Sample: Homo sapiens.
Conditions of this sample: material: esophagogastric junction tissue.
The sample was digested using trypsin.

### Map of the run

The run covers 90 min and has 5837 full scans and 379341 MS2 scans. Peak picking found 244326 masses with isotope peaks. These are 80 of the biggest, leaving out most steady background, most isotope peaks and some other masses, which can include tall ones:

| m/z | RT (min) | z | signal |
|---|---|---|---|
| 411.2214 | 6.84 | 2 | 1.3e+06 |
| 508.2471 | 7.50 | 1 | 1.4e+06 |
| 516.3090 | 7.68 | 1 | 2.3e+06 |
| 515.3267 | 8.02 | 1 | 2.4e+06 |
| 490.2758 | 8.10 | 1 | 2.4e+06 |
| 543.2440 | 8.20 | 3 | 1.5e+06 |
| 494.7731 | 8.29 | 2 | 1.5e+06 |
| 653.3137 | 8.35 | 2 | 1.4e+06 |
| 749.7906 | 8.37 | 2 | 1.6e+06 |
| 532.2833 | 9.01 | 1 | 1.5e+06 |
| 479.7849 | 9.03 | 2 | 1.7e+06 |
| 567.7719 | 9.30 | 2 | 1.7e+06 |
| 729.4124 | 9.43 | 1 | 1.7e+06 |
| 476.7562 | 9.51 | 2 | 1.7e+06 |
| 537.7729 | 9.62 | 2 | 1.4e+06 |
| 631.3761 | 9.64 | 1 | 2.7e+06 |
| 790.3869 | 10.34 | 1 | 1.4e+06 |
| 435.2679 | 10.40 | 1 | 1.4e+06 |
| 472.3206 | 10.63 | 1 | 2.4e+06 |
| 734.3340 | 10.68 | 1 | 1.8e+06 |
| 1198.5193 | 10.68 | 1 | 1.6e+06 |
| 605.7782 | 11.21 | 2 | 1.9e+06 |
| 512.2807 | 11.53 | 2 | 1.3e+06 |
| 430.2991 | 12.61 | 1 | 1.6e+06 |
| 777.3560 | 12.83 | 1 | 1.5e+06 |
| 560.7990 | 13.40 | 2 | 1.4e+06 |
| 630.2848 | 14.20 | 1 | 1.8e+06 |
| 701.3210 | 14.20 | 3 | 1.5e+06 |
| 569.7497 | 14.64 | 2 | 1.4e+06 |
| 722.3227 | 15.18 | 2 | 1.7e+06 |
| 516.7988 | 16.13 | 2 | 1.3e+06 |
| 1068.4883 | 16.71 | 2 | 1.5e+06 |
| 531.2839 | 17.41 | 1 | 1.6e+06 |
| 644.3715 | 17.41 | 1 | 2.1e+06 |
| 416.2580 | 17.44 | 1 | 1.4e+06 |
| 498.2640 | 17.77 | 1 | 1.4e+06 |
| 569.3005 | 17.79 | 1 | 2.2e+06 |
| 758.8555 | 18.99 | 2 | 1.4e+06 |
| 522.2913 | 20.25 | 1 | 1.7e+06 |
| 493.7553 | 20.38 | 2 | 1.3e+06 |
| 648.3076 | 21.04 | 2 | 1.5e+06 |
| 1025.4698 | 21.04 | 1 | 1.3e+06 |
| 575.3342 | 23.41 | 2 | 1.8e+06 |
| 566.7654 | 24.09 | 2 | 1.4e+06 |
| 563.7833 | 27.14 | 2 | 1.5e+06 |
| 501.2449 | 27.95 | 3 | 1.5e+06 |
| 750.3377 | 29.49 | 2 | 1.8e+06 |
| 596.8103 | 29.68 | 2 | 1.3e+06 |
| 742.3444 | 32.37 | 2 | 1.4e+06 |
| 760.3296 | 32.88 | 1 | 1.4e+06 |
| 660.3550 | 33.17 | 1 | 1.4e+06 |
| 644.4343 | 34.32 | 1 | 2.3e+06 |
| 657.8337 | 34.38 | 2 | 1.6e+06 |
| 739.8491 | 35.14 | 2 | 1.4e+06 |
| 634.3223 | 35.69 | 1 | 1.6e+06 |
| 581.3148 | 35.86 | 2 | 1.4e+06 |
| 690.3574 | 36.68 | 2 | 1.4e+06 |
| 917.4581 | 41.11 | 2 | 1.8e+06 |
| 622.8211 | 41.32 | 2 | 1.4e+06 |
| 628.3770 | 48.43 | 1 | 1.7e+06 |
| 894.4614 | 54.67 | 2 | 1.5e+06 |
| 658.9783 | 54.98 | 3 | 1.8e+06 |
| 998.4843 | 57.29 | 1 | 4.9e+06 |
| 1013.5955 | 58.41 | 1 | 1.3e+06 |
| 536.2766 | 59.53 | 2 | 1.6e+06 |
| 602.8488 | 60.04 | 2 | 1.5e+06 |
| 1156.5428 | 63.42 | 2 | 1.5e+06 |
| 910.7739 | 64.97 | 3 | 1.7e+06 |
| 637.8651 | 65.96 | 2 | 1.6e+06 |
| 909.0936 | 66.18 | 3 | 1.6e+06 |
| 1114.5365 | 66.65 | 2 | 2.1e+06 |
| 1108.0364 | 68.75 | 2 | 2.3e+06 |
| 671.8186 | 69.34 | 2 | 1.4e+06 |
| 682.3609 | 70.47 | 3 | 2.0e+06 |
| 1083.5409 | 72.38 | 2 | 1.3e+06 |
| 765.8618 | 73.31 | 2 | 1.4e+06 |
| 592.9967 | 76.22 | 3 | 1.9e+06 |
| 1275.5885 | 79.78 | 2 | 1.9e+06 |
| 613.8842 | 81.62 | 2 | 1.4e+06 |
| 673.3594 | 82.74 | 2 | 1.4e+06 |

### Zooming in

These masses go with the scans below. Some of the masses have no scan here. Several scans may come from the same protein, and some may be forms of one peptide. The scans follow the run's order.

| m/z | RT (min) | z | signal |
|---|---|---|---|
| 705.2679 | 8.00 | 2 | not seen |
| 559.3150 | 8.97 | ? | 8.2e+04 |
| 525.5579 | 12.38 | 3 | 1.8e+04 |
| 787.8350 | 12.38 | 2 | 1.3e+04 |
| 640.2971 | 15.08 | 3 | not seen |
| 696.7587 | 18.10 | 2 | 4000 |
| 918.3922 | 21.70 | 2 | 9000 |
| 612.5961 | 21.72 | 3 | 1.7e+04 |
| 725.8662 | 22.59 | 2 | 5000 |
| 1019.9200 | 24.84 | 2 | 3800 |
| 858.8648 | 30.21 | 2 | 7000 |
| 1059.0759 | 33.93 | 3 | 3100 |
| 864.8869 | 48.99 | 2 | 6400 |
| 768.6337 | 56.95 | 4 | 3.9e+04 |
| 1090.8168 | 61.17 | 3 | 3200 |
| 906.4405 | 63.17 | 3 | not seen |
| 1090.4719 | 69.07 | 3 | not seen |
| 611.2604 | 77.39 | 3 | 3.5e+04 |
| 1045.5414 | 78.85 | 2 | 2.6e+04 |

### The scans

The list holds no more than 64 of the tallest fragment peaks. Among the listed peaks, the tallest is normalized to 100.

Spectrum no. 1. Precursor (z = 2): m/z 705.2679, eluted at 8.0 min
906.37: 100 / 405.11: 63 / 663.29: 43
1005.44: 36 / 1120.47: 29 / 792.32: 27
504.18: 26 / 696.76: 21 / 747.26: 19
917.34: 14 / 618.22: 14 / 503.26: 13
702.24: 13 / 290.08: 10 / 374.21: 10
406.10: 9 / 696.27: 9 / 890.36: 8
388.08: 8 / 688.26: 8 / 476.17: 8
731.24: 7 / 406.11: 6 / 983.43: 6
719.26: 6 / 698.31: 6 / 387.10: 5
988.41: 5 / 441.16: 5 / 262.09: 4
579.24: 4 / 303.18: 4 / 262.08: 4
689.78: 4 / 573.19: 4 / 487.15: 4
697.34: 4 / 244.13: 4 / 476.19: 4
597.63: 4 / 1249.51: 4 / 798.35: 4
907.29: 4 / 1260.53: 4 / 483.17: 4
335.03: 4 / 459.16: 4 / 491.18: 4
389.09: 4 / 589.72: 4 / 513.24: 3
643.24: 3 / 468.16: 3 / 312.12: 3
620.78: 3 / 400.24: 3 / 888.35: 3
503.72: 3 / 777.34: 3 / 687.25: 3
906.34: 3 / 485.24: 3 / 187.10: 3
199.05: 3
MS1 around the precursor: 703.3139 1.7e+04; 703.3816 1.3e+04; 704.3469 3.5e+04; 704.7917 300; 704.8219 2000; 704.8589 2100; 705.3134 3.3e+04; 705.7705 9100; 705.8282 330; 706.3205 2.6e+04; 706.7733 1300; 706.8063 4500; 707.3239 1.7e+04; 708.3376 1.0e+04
Ion assignments: 303.18 (y2 +QR); 374.21 (y3 +A); 503.26 (y4 +E); 663.29 (y5 +C(+57.02)); 792.32 (y6 +E); 906.37 (y7 +N); 1005.44 (y8 +V); 1120.47 (y9 +D); 1249.51 (y10 +E); 290.08 (b2 +C(+57.02)E); 405.11 (b3 +D); 504.18 (b4 +V); 618.22 (b5 +N); 747.26 (b6 +E); 907.29 (b7 +C(+57.02)); 888.35 (y7-H2O); 988.41 (y8-NH3); 387.10 (b3-H2O); 262.09 (a2); 719.26 (a6); 696.27 (prec-H2O^2); 696.76 (prec-NH3^2)
Candidate: C(+57.02)EDVNEC(+57.02)EAQR (prob. 0.99)

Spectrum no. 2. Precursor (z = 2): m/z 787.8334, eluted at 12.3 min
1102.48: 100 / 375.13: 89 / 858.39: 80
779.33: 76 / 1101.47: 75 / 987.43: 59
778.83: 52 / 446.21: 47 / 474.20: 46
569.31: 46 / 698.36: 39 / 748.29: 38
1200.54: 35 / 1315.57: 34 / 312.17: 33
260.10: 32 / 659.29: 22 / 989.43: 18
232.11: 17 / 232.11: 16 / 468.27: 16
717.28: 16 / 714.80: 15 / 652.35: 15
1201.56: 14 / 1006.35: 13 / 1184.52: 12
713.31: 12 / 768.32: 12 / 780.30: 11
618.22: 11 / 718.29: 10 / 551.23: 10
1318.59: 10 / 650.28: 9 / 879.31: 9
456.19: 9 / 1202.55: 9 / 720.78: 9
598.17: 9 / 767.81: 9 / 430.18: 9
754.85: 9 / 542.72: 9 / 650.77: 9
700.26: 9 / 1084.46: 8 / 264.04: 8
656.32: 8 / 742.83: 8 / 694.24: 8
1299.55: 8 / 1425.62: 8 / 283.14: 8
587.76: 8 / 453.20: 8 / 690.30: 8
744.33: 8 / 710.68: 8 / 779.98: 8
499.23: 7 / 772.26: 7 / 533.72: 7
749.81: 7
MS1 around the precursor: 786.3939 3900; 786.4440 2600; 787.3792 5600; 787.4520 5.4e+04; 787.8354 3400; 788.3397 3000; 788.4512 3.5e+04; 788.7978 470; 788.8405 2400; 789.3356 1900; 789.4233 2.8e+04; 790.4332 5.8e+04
Ion assignments: 312.17 (y2 +HR); 468.27 (y4 +GV); 569.31 (y5 +T); 698.36 (y6 +E); 858.39 (y7 +C(+57.02)); 987.43 (y8 +E); 1101.47 (y9 +N); 551.23 (y9^2); 1200.54 (y10 +V); 1315.57 (y11 +D); 260.10 (b2 +C(+57.02)V); 375.13 (b3 +D); 474.20 (b4 +V); 717.28 (b6 +NE); 1006.35 (b8 +C(+57.02)E); 1084.46 (y9-NH3); 542.72 (y9-NH3^2); 456.19 (b4-H2O); 700.26 (b6-NH3); 232.11 (a2); 778.83 (prec-H2O^2); 779.33 (prec-NH3^2)
Candidate: C(+57.02)VDVNEC(+57.02)ETGVHR (prob. 0.99)

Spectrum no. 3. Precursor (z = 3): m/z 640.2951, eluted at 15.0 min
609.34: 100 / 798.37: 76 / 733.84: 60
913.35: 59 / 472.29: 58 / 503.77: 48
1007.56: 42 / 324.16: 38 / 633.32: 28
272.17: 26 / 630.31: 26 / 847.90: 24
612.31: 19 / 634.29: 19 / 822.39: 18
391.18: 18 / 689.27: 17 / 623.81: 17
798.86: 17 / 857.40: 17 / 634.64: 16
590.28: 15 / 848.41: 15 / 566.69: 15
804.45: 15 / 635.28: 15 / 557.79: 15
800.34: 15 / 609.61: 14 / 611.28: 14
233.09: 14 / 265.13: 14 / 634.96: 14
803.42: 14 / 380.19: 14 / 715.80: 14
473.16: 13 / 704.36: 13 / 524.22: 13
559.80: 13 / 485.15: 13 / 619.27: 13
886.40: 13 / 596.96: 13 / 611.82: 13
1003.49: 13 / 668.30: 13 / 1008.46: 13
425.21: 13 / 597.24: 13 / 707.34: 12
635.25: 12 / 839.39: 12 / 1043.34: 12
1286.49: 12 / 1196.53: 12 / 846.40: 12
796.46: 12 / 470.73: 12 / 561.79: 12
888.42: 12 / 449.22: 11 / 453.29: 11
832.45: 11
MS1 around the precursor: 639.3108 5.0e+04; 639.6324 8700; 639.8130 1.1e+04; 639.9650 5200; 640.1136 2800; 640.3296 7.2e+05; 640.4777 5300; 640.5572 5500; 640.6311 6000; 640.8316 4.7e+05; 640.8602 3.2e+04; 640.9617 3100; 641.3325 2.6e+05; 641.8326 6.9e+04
Ion assignments: 472.29 (y4); 609.34 (y5 +H); 503.77 (y9^2); 611.82 (y11^2 +TD); 733.84 (y13^2 +ED); 798.37 (y14^2 +E); 847.90 (y15^2 +V); 324.16 (b3 +SHV); 913.35 (b8); 839.39 (y15-NH3^2); 597.24 (b11-H2O^2); 715.80 (b13-NH3^2); 634.29 (prec-H2O^3)
Candidate: SHVEEDTDPNSVHSIPR (prob. 0.90)

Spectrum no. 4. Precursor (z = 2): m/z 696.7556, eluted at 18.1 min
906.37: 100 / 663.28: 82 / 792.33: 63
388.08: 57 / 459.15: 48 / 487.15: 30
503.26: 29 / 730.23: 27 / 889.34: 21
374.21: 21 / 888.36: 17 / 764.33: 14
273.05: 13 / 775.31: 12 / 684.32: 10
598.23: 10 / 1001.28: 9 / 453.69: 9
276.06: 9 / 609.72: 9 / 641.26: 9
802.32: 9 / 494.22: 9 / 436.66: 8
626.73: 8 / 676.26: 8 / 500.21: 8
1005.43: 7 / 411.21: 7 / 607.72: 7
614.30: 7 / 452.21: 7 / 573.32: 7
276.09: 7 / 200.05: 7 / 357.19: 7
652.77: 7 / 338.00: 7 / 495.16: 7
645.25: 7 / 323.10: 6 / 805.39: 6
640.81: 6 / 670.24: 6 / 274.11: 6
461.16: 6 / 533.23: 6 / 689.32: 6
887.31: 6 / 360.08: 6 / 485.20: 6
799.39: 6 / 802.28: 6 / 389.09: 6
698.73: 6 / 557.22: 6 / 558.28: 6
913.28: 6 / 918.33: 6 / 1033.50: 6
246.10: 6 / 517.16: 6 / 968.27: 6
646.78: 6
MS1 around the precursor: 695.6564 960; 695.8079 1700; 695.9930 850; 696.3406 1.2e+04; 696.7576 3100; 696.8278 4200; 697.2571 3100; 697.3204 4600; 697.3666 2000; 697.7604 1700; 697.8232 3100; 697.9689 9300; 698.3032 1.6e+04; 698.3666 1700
Against scan 1, the neutral mass is about 17.02 Da lighter. Recurring here: scan 1's y3, y4, y5, y6, y7 and y8. Shifted by that mass: that scan's b3 to 388.08, b4 to 487.15, b6 to 730.23.
Ion assignments: 374.21 (y3 +AQR); 503.26 (y4 +E); 663.28 (y5 +C(+57.02)); 792.33 (y6 +E); 906.37 (y7 +N); 1005.43 (y8 +V); 388.08 (b3 +C(+39.99)ED); 487.15 (b4 +V); 730.23 (b6 +NE); 888.36 (y7-H2O); 889.34 (y7-NH3); 494.22 (y8-H2O^2); 360.08 (a3); 459.15 (a4)
Candidate: C(+39.99)EDVNEC(+57.02)EAQR (prob. 0.75)

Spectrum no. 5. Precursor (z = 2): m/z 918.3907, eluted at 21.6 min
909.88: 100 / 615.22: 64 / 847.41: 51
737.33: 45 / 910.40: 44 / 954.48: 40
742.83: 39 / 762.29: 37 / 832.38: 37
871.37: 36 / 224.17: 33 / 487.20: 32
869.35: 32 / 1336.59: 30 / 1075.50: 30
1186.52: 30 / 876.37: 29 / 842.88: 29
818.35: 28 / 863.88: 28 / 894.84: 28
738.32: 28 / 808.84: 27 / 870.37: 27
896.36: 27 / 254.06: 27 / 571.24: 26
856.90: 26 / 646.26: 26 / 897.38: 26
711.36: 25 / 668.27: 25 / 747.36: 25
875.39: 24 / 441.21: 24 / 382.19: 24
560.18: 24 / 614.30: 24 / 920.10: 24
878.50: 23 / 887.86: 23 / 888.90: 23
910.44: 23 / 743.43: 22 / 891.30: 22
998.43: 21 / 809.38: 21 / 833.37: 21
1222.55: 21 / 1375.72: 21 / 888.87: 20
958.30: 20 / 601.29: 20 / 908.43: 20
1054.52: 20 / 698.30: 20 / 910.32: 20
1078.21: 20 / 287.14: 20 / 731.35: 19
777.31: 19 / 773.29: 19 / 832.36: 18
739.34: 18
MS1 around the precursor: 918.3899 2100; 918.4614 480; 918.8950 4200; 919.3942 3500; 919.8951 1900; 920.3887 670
Ion assignments: 832.38 (y7); 1336.59 (y11); 737.33 (y12^2 +H); 615.22 (b5); 762.29 (b6 +F); 808.84 (y13-NH3^2); 909.88 (prec-NH3^2)
Candidate: TTC(+57.02)HDFLEC(+57.02)QNSPAR (prob. 0.90)

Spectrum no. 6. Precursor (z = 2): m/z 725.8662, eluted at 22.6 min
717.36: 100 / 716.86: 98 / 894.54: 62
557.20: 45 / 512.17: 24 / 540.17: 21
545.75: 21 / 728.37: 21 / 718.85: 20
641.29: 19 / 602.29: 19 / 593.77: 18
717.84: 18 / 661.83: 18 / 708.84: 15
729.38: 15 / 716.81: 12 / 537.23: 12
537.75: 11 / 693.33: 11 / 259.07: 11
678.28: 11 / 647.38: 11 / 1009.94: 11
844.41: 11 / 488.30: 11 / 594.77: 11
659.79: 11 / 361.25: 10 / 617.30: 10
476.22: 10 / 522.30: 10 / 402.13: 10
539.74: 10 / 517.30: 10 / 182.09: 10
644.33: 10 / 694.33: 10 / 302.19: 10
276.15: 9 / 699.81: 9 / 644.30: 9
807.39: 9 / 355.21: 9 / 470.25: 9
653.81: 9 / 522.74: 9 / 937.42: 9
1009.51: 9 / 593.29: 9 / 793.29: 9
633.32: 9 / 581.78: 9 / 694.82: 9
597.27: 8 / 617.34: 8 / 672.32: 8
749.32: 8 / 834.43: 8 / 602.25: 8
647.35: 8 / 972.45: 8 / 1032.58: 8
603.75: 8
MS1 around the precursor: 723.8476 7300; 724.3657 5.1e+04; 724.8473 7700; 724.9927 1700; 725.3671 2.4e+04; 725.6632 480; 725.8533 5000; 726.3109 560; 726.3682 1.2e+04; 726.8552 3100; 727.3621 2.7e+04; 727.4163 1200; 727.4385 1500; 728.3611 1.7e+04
Ion assignments: 361.25 (y3 +LTK); 894.54 (y8); 661.83 (y11^2 +C(+57.02)MH); 557.20 (b4); 545.75 (b9^2); 602.29 (b10^2 +L); 402.13 (b3-H2O); 540.17 (b4-NH3); 749.32 (b6-H2O); 537.23 (b9-NH3^2); 593.29 (b10-H2O^2); 593.77 (b10-NH3^2); 644.30 (b11-NH3^2); 716.86 (prec-H2O^2); 717.36 (prec-NH3^2); 647.38 (internal-PLSVHL)
Candidate: QC(+57.02)MHPLSVHLTK (prob. 0.90)

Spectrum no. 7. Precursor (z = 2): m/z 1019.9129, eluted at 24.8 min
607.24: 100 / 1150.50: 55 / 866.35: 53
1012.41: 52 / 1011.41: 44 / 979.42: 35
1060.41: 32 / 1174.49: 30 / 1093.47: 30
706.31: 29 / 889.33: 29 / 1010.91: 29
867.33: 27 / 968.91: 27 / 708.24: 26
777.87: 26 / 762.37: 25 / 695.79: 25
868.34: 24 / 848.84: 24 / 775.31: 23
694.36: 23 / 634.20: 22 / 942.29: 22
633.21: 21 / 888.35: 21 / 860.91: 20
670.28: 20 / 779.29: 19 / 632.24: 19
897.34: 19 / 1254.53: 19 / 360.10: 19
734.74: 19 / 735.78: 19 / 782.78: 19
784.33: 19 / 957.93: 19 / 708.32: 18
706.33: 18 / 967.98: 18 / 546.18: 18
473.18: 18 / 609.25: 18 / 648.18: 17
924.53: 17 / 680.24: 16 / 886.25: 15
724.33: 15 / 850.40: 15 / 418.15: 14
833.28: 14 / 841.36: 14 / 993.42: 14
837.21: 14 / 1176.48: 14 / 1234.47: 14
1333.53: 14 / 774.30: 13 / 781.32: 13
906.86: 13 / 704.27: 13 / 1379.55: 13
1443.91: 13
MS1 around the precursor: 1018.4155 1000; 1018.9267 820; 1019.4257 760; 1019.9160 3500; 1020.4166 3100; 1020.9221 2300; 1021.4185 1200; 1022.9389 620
Ion assignments: 607.24 (y5); 706.33 (y6 +V); 866.35 (y7 +C(+57.02)); 979.42 (y8 +L); 1093.47 (y9 +N); 1150.50 (y10 +G); 473.18 (b4); 633.21 (b5 +C(+57.02)); 889.33 (b7 +QQ); 1060.41 (b9 +GN); 1333.53 (b11 +LC(+57.02)); 775.31 (y13-NH3^2); 897.34 (y15-NH3^2); 1010.91 (prec-H2O^2); 1011.41 (prec-NH3^2)
Candidate: DIDEC(+57.02)QQGNLC(+57.02)VN(+0.98)GQC(+57.02)K (prob. 0.85)

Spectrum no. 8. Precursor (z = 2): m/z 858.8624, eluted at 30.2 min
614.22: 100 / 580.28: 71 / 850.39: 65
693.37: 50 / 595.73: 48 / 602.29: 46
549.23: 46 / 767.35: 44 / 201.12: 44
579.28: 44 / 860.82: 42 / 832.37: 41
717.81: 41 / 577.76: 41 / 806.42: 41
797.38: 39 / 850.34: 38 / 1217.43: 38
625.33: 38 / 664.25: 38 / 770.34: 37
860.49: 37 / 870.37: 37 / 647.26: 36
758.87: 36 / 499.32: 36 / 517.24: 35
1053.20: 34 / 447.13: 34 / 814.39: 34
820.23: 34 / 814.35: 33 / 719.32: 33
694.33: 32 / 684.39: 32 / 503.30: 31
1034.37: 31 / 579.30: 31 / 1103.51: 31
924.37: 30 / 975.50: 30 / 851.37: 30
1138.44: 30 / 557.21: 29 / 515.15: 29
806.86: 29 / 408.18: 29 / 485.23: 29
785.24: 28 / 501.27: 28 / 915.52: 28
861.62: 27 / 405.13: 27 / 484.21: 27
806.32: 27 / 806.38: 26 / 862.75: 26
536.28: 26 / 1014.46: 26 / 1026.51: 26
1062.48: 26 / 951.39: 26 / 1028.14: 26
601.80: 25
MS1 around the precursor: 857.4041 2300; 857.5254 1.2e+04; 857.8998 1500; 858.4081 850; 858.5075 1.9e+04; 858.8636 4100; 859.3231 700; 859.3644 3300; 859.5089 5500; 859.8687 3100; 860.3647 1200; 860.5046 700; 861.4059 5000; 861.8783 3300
Ion assignments: nothing assigned
Candidate: unknown

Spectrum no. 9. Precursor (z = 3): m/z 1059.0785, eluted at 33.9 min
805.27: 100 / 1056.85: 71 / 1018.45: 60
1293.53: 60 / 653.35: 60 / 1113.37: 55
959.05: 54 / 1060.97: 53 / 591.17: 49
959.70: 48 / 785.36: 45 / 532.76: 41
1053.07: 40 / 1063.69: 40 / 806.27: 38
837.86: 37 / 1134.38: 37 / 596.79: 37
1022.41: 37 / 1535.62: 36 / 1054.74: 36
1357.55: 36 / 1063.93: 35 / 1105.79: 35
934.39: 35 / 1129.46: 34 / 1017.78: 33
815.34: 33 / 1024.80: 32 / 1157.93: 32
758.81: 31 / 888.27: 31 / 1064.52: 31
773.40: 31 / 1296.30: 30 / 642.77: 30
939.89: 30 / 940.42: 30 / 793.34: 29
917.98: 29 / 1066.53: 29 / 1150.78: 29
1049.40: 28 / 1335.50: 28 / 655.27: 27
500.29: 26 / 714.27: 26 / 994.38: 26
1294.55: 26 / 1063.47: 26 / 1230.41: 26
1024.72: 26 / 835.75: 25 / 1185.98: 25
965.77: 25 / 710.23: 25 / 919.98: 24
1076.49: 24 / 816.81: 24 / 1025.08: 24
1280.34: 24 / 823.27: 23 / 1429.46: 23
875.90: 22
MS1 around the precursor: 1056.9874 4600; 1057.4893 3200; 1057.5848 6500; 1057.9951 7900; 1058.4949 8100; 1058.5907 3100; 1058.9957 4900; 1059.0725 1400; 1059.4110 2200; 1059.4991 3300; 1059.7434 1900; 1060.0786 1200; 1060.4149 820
Ion assignments: 1064.52 (y9); 532.76 (y9^2); 596.79 (y10^2 +Q); 1063.93 (y18^2); 1185.98 (y20^2 +DE); 1357.55 (y23^2 +EDV); 591.17 (b5); 805.27 (b7 +DV); 837.86 (y14-NH3^2); 939.89 (y16-NH3^2); 1053.07 (prec-H2O^3)
Candidate: DGEC(+57.02)EDVDEC(+57.02)AM(+15.99)GTHTC(+57.02)QPGFLC(+57.02)QNTK (prob. 0.60)

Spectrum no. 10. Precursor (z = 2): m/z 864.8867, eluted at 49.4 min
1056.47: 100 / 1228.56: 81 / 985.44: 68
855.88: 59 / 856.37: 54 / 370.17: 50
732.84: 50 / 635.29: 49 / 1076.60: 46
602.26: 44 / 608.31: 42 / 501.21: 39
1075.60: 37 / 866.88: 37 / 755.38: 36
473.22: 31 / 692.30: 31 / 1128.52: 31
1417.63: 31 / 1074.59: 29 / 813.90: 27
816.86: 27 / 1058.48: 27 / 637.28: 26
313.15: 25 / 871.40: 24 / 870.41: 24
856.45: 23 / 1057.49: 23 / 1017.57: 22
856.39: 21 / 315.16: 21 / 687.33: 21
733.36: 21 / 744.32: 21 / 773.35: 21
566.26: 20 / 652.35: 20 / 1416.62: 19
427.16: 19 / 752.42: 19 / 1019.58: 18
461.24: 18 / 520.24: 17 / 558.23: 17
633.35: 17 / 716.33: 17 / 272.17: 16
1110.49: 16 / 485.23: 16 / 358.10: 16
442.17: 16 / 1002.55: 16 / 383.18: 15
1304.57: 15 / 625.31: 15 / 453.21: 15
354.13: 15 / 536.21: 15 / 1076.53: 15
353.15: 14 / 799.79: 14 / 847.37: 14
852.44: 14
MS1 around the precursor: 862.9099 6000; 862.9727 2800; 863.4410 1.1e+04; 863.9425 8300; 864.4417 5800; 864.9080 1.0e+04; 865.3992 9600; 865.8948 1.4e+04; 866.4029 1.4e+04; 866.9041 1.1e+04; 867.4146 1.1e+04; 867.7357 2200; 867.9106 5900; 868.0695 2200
Ion assignments: 461.24 (y4); 608.31 (y5 +F); 755.38 (y6 +F); 870.41 (y7 +D); 985.44 (y8 +D); 1056.47 (y9 +A); 1228.56 (y11 +TA); 1416.62 (y13 +GM); 313.15 (b3 +PSQ); 370.17 (b4 +G); 501.21 (b5 +M); 602.26 (b6 +T); 473.22 (a5); 855.88 (prec-H2O^2); 856.37 (prec-NH3^2)
Candidate: PSQGMTAADDFFQGTR (prob. 0.99)

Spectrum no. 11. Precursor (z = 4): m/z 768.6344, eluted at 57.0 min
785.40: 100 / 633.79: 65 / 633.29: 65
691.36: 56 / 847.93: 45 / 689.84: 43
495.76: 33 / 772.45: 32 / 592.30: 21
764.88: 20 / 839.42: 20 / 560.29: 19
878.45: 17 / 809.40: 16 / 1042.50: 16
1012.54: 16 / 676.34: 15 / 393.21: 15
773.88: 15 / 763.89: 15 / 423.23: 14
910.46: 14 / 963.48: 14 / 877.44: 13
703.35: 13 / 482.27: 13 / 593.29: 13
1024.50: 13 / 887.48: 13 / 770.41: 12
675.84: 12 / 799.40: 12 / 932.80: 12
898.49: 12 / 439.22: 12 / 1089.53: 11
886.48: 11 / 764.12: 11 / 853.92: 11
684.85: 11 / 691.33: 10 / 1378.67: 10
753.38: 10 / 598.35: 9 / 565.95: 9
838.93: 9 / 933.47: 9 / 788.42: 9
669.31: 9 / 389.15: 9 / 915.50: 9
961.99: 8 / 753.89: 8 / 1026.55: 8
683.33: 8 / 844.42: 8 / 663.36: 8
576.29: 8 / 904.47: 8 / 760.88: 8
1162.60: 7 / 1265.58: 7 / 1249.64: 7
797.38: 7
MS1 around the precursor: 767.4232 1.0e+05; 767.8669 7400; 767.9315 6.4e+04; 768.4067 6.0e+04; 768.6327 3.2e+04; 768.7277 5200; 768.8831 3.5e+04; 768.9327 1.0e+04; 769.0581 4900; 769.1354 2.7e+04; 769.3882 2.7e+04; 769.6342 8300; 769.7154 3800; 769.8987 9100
Ion assignments: 772.45 (y6); 887.48 (y7 +N(+0.98)); 1162.60 (y10 +SST); 1249.64 (y11 +S); 703.35 (y13^2 +GV); 753.89 (y14^2 +T); 915.50 (y17^2 +PLL); 932.80 (y25^3); 1042.50 (b19^2); 853.92 (b15-NH3^2); 764.12 (prec-H2O^4); 1024.50 (prec^3)
Candidate: QFC(+57.02)LQNAQHDPLLTGVSSSTN(+0.98)PFRPQK (prob. 0.75)

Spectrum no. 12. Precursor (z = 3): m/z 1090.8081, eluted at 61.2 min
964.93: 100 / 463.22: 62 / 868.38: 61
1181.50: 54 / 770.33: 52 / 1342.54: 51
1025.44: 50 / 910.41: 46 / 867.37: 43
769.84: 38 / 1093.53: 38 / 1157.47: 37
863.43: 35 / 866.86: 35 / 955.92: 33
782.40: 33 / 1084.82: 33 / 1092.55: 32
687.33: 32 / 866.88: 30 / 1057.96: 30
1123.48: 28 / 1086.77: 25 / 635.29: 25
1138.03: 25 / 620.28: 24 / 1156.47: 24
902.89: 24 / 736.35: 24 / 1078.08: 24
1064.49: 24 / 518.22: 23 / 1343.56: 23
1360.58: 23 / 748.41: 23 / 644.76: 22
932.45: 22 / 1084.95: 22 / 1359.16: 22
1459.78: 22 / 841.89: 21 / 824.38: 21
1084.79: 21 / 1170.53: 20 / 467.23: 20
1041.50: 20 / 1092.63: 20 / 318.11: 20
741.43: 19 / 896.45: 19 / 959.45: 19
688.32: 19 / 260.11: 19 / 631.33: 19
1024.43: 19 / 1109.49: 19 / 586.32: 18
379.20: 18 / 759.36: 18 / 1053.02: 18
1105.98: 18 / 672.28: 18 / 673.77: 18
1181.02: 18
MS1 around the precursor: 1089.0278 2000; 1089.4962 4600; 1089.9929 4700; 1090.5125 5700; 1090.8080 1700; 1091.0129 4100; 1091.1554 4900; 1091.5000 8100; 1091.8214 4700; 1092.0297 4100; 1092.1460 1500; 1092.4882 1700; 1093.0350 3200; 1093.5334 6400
Ion assignments: 463.22 (y3 +QC(+57.02)R); 635.29 (y5 +TA); 736.35 (y6 +T); 910.41 (y8 +SS); 1025.44 (y9 +D); 1156.47 (y10 +M); 1342.54 (y11 +W); 769.84 (y13^2 +PV); 379.20 (b3 +LHQ); 748.41 (b6 +QLQ); 863.43 (b7 +D); 1170.53 (b9 +C(+57.02)F); 866.88 (b14^2); 964.93 (b16^2 +PV); 1057.96 (b17^2 +W); 1123.48 (b18^2 +M); 1181.02 (b19^2 +D); 620.28 (b10-H2O^2); 955.92 (b16-H2O^2); 1360.58 (b23-NH3^2); 1084.79 (prec-H2O^3)
Candidate: LHQQLQDC(+57.02)FSISDC(+57.02)PVWMDSSTTAQC(+57.02)R (prob. 0.90)

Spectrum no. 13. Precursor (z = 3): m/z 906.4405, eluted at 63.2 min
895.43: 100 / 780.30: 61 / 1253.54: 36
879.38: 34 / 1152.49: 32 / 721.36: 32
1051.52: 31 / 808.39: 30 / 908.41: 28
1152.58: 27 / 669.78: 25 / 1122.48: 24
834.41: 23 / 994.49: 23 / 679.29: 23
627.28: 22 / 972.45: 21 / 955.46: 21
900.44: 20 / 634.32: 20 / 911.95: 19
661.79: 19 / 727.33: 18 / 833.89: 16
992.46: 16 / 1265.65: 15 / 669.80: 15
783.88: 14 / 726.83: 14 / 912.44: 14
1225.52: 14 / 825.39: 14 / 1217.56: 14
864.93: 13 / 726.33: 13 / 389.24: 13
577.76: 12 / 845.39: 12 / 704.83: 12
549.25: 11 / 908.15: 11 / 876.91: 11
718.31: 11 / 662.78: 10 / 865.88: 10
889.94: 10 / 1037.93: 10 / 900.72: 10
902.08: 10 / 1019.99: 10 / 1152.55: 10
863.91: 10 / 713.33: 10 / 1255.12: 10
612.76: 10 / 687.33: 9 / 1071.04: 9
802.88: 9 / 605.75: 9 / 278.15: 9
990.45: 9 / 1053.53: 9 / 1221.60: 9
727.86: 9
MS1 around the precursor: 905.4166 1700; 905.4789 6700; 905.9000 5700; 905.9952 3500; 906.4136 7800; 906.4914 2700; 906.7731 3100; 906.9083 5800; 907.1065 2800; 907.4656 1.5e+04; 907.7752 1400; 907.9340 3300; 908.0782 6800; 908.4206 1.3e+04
Ion assignments: 634.32 (y5); 721.36 (y6 +S); 808.39 (y7 +S); 895.43 (y8 +S); 994.49 (y9 +V); 1051.52 (y10 +G); 1152.58 (y11 +T); 1265.65 (y12 +L); 1221.60 (y22^2); 549.25 (b4); 990.45 (b8); 726.83 (b12^2); 833.89 (b14^2 +LT); 911.95 (b16^2 +GV); 955.46 (b17^2 +S); 972.45 (b8-H2O); 1225.52 (b10-NH3); 612.76 (b10-H2O^2); 661.79 (b11-NH3^2); 718.31 (b12-NH3^2); 825.39 (b14-NH3^2); 900.44 (prec-H2O^3); 727.33 (b12^2 M+1)
Candidate: QFC(+57.02)LQNAQHDPLLTGVSSSTNPFR (prob. 0.90)

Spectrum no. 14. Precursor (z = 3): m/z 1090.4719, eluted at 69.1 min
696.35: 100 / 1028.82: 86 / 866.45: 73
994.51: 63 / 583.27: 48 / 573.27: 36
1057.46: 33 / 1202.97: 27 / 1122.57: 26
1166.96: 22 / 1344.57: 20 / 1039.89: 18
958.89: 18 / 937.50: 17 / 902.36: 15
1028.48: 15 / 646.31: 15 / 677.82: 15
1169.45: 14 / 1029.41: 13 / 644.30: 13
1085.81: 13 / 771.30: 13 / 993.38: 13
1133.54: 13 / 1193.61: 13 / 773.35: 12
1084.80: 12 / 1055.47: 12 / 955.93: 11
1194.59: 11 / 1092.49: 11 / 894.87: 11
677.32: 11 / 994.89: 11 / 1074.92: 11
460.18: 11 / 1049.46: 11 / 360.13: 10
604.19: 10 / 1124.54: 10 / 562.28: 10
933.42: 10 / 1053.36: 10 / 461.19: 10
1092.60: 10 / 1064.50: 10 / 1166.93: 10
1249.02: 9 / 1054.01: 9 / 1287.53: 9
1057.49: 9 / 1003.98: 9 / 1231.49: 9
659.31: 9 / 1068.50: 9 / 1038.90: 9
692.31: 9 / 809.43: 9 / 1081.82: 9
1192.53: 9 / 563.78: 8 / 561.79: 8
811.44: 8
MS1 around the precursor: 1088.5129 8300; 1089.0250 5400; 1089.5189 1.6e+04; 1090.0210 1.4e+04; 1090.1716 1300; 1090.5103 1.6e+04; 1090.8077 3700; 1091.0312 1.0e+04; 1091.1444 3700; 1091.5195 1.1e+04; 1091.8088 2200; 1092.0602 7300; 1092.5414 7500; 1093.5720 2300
Ion assignments: 583.27 (y4); 696.35 (y5 +L); 809.43 (y6 +I); 866.45 (y7 +G); 937.50 (y8 +A); 994.51 (y9 +G); 1122.57 (y10 +Q); 561.79 (y10^2); 1193.61 (y11 +A); 677.32 (y12^2 +C(+57.02)); 1249.02 (y22^2); 460.18 (b4); 573.27 (b5 +L); 644.30 (b6 +A); 773.35 (b7 +E); 958.89 (b17^2); 1038.90 (b18^2 +C(+57.02)); 1166.96 (b21^2 +AQG); 1287.53 (b24^2 +AGI); 771.30 (b14-H2O^2); 1084.80 (prec-NH3^3); 360.13 (internal-C(+57.02)AQ); 677.82 (y12^2 M+1)
Candidate: (-17.03)-QGYQLAEDGHTC(+57.02)TDIDEC(+57.02)AQGAGILC(+57.02)TFR (prob. 0.90)

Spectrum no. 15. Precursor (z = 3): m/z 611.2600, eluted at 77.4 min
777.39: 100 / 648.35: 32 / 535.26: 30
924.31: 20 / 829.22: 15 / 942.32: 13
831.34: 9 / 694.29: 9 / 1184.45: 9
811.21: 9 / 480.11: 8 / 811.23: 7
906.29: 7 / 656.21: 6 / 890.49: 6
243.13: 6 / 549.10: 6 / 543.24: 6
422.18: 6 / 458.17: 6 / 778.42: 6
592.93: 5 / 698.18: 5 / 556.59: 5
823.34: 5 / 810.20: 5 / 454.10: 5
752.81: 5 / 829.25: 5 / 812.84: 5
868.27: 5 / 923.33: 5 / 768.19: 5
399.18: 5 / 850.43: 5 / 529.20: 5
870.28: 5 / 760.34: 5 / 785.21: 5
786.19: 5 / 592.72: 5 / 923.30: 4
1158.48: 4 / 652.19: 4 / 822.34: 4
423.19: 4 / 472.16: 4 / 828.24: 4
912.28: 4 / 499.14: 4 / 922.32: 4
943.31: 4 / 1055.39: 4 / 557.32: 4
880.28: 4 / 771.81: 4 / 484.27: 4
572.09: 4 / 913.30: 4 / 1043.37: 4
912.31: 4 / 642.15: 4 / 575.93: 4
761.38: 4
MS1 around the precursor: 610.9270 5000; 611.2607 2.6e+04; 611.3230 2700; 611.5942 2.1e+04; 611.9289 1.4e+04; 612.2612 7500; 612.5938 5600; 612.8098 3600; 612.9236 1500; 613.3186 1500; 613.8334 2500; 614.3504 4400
Ion assignments: nothing assigned
Candidate: unknown

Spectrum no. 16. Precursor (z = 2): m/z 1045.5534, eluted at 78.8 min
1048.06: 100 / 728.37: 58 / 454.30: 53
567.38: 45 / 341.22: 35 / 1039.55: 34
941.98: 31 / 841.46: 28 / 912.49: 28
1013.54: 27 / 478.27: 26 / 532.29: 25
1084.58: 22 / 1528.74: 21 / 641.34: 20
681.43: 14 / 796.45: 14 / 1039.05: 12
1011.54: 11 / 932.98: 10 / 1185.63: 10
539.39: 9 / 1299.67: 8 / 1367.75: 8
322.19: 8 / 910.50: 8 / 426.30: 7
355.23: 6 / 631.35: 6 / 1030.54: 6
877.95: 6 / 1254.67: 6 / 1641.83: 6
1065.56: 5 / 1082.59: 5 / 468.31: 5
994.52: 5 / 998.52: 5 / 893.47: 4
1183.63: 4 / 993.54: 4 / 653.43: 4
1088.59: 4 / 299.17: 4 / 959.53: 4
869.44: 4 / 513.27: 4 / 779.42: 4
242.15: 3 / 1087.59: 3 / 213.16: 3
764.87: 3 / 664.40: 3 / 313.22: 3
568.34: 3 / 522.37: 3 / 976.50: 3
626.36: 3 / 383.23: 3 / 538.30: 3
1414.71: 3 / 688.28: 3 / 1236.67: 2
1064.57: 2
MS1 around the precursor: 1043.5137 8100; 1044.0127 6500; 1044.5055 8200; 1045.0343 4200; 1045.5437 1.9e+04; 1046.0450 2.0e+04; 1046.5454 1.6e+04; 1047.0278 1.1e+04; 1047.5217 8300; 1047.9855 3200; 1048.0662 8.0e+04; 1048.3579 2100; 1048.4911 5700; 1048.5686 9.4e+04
Ion assignments: nothing assigned
Candidate: no reliable match

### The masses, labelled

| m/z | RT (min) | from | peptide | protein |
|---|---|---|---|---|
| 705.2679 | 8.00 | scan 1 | C(+57.02)EDVNEC(+57.02)EAQR | FBLN2 |
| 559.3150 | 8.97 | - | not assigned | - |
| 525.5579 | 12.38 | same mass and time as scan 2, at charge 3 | C(+57.02)VDVNEC(+57.02)ETGVHR | FBLN2 |
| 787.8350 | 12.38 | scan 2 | C(+57.02)VDVNEC(+57.02)ETGVHR | FBLN2 |
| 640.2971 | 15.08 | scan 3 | SHVEEDTDPNSVHSIPR | FBLN2 |
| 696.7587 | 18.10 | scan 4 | C(+39.99)EDVNEC(+57.02)EAQR (uncertain) | FBLN2, if the peptide is right |
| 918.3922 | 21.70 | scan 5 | TTC(+57.02)HDFLEC(+57.02)QNSPAR | FBLN2 |
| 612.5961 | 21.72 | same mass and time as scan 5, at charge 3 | TTC(+57.02)HDFLEC(+57.02)QNSPAR | FBLN2 |
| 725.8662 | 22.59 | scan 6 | QC(+57.02)MHPLSVHLTK | LTBP1 |
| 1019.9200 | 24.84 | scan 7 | DIDEC(+57.02)QQGNLC(+57.02)VN(+0.98)GQC(+57.02)K | LTBP1 |
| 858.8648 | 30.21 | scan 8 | not assigned | - |
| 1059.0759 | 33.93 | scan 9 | DGEC(+57.02)EDVDEC(+57.02)AM(+15.99)GTHTC(+57.02)QPGFLC(+57.02)QNTK (uncertain) | FBLN2, if the peptide is right |
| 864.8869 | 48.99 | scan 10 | PSQGMTAADDFFQGTR | CRMP1 |
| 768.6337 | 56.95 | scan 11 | QFC(+57.02)LQNAQHDPLLTGVSSSTN(+0.98)PFRPQK (uncertain) | GNG5 (or a close relative), if the peptide is right |
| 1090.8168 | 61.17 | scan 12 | LHQQLQDC(+57.02)FSISDC(+57.02)PVWMDSSTTAQC(+57.02)R | XYLB |
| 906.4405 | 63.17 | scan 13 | QFC(+57.02)LQNAQHDPLLTGVSSSTNPFR | GNG5 (or a close relative) |
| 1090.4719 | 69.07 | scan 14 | (-17.03)-QGYQLAEDGHTC(+57.02)TDIDEC(+57.02)AQGAGILC(+57.02)TFR | FBLN2 |
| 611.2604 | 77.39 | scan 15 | not assigned | - |
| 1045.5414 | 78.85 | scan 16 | not assigned | - |

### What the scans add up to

- Scans 1, 2, 3, 5 and 14: 5 peptides of Fibulin-2 (FBLN2, P98095). These scans cover residues 415-431, 856-868, 941-951, 969-997 and 1071-1085 of its 1184 residues. Scans 4 and 9 may belong here too.
- Scans 6 and 7: 2 peptides of Latent-transforming growth factor beta-binding protein 1 (LTBP1, Q14766). These scans cover residues 688-699 and 1079-1095 of its 1721 residues.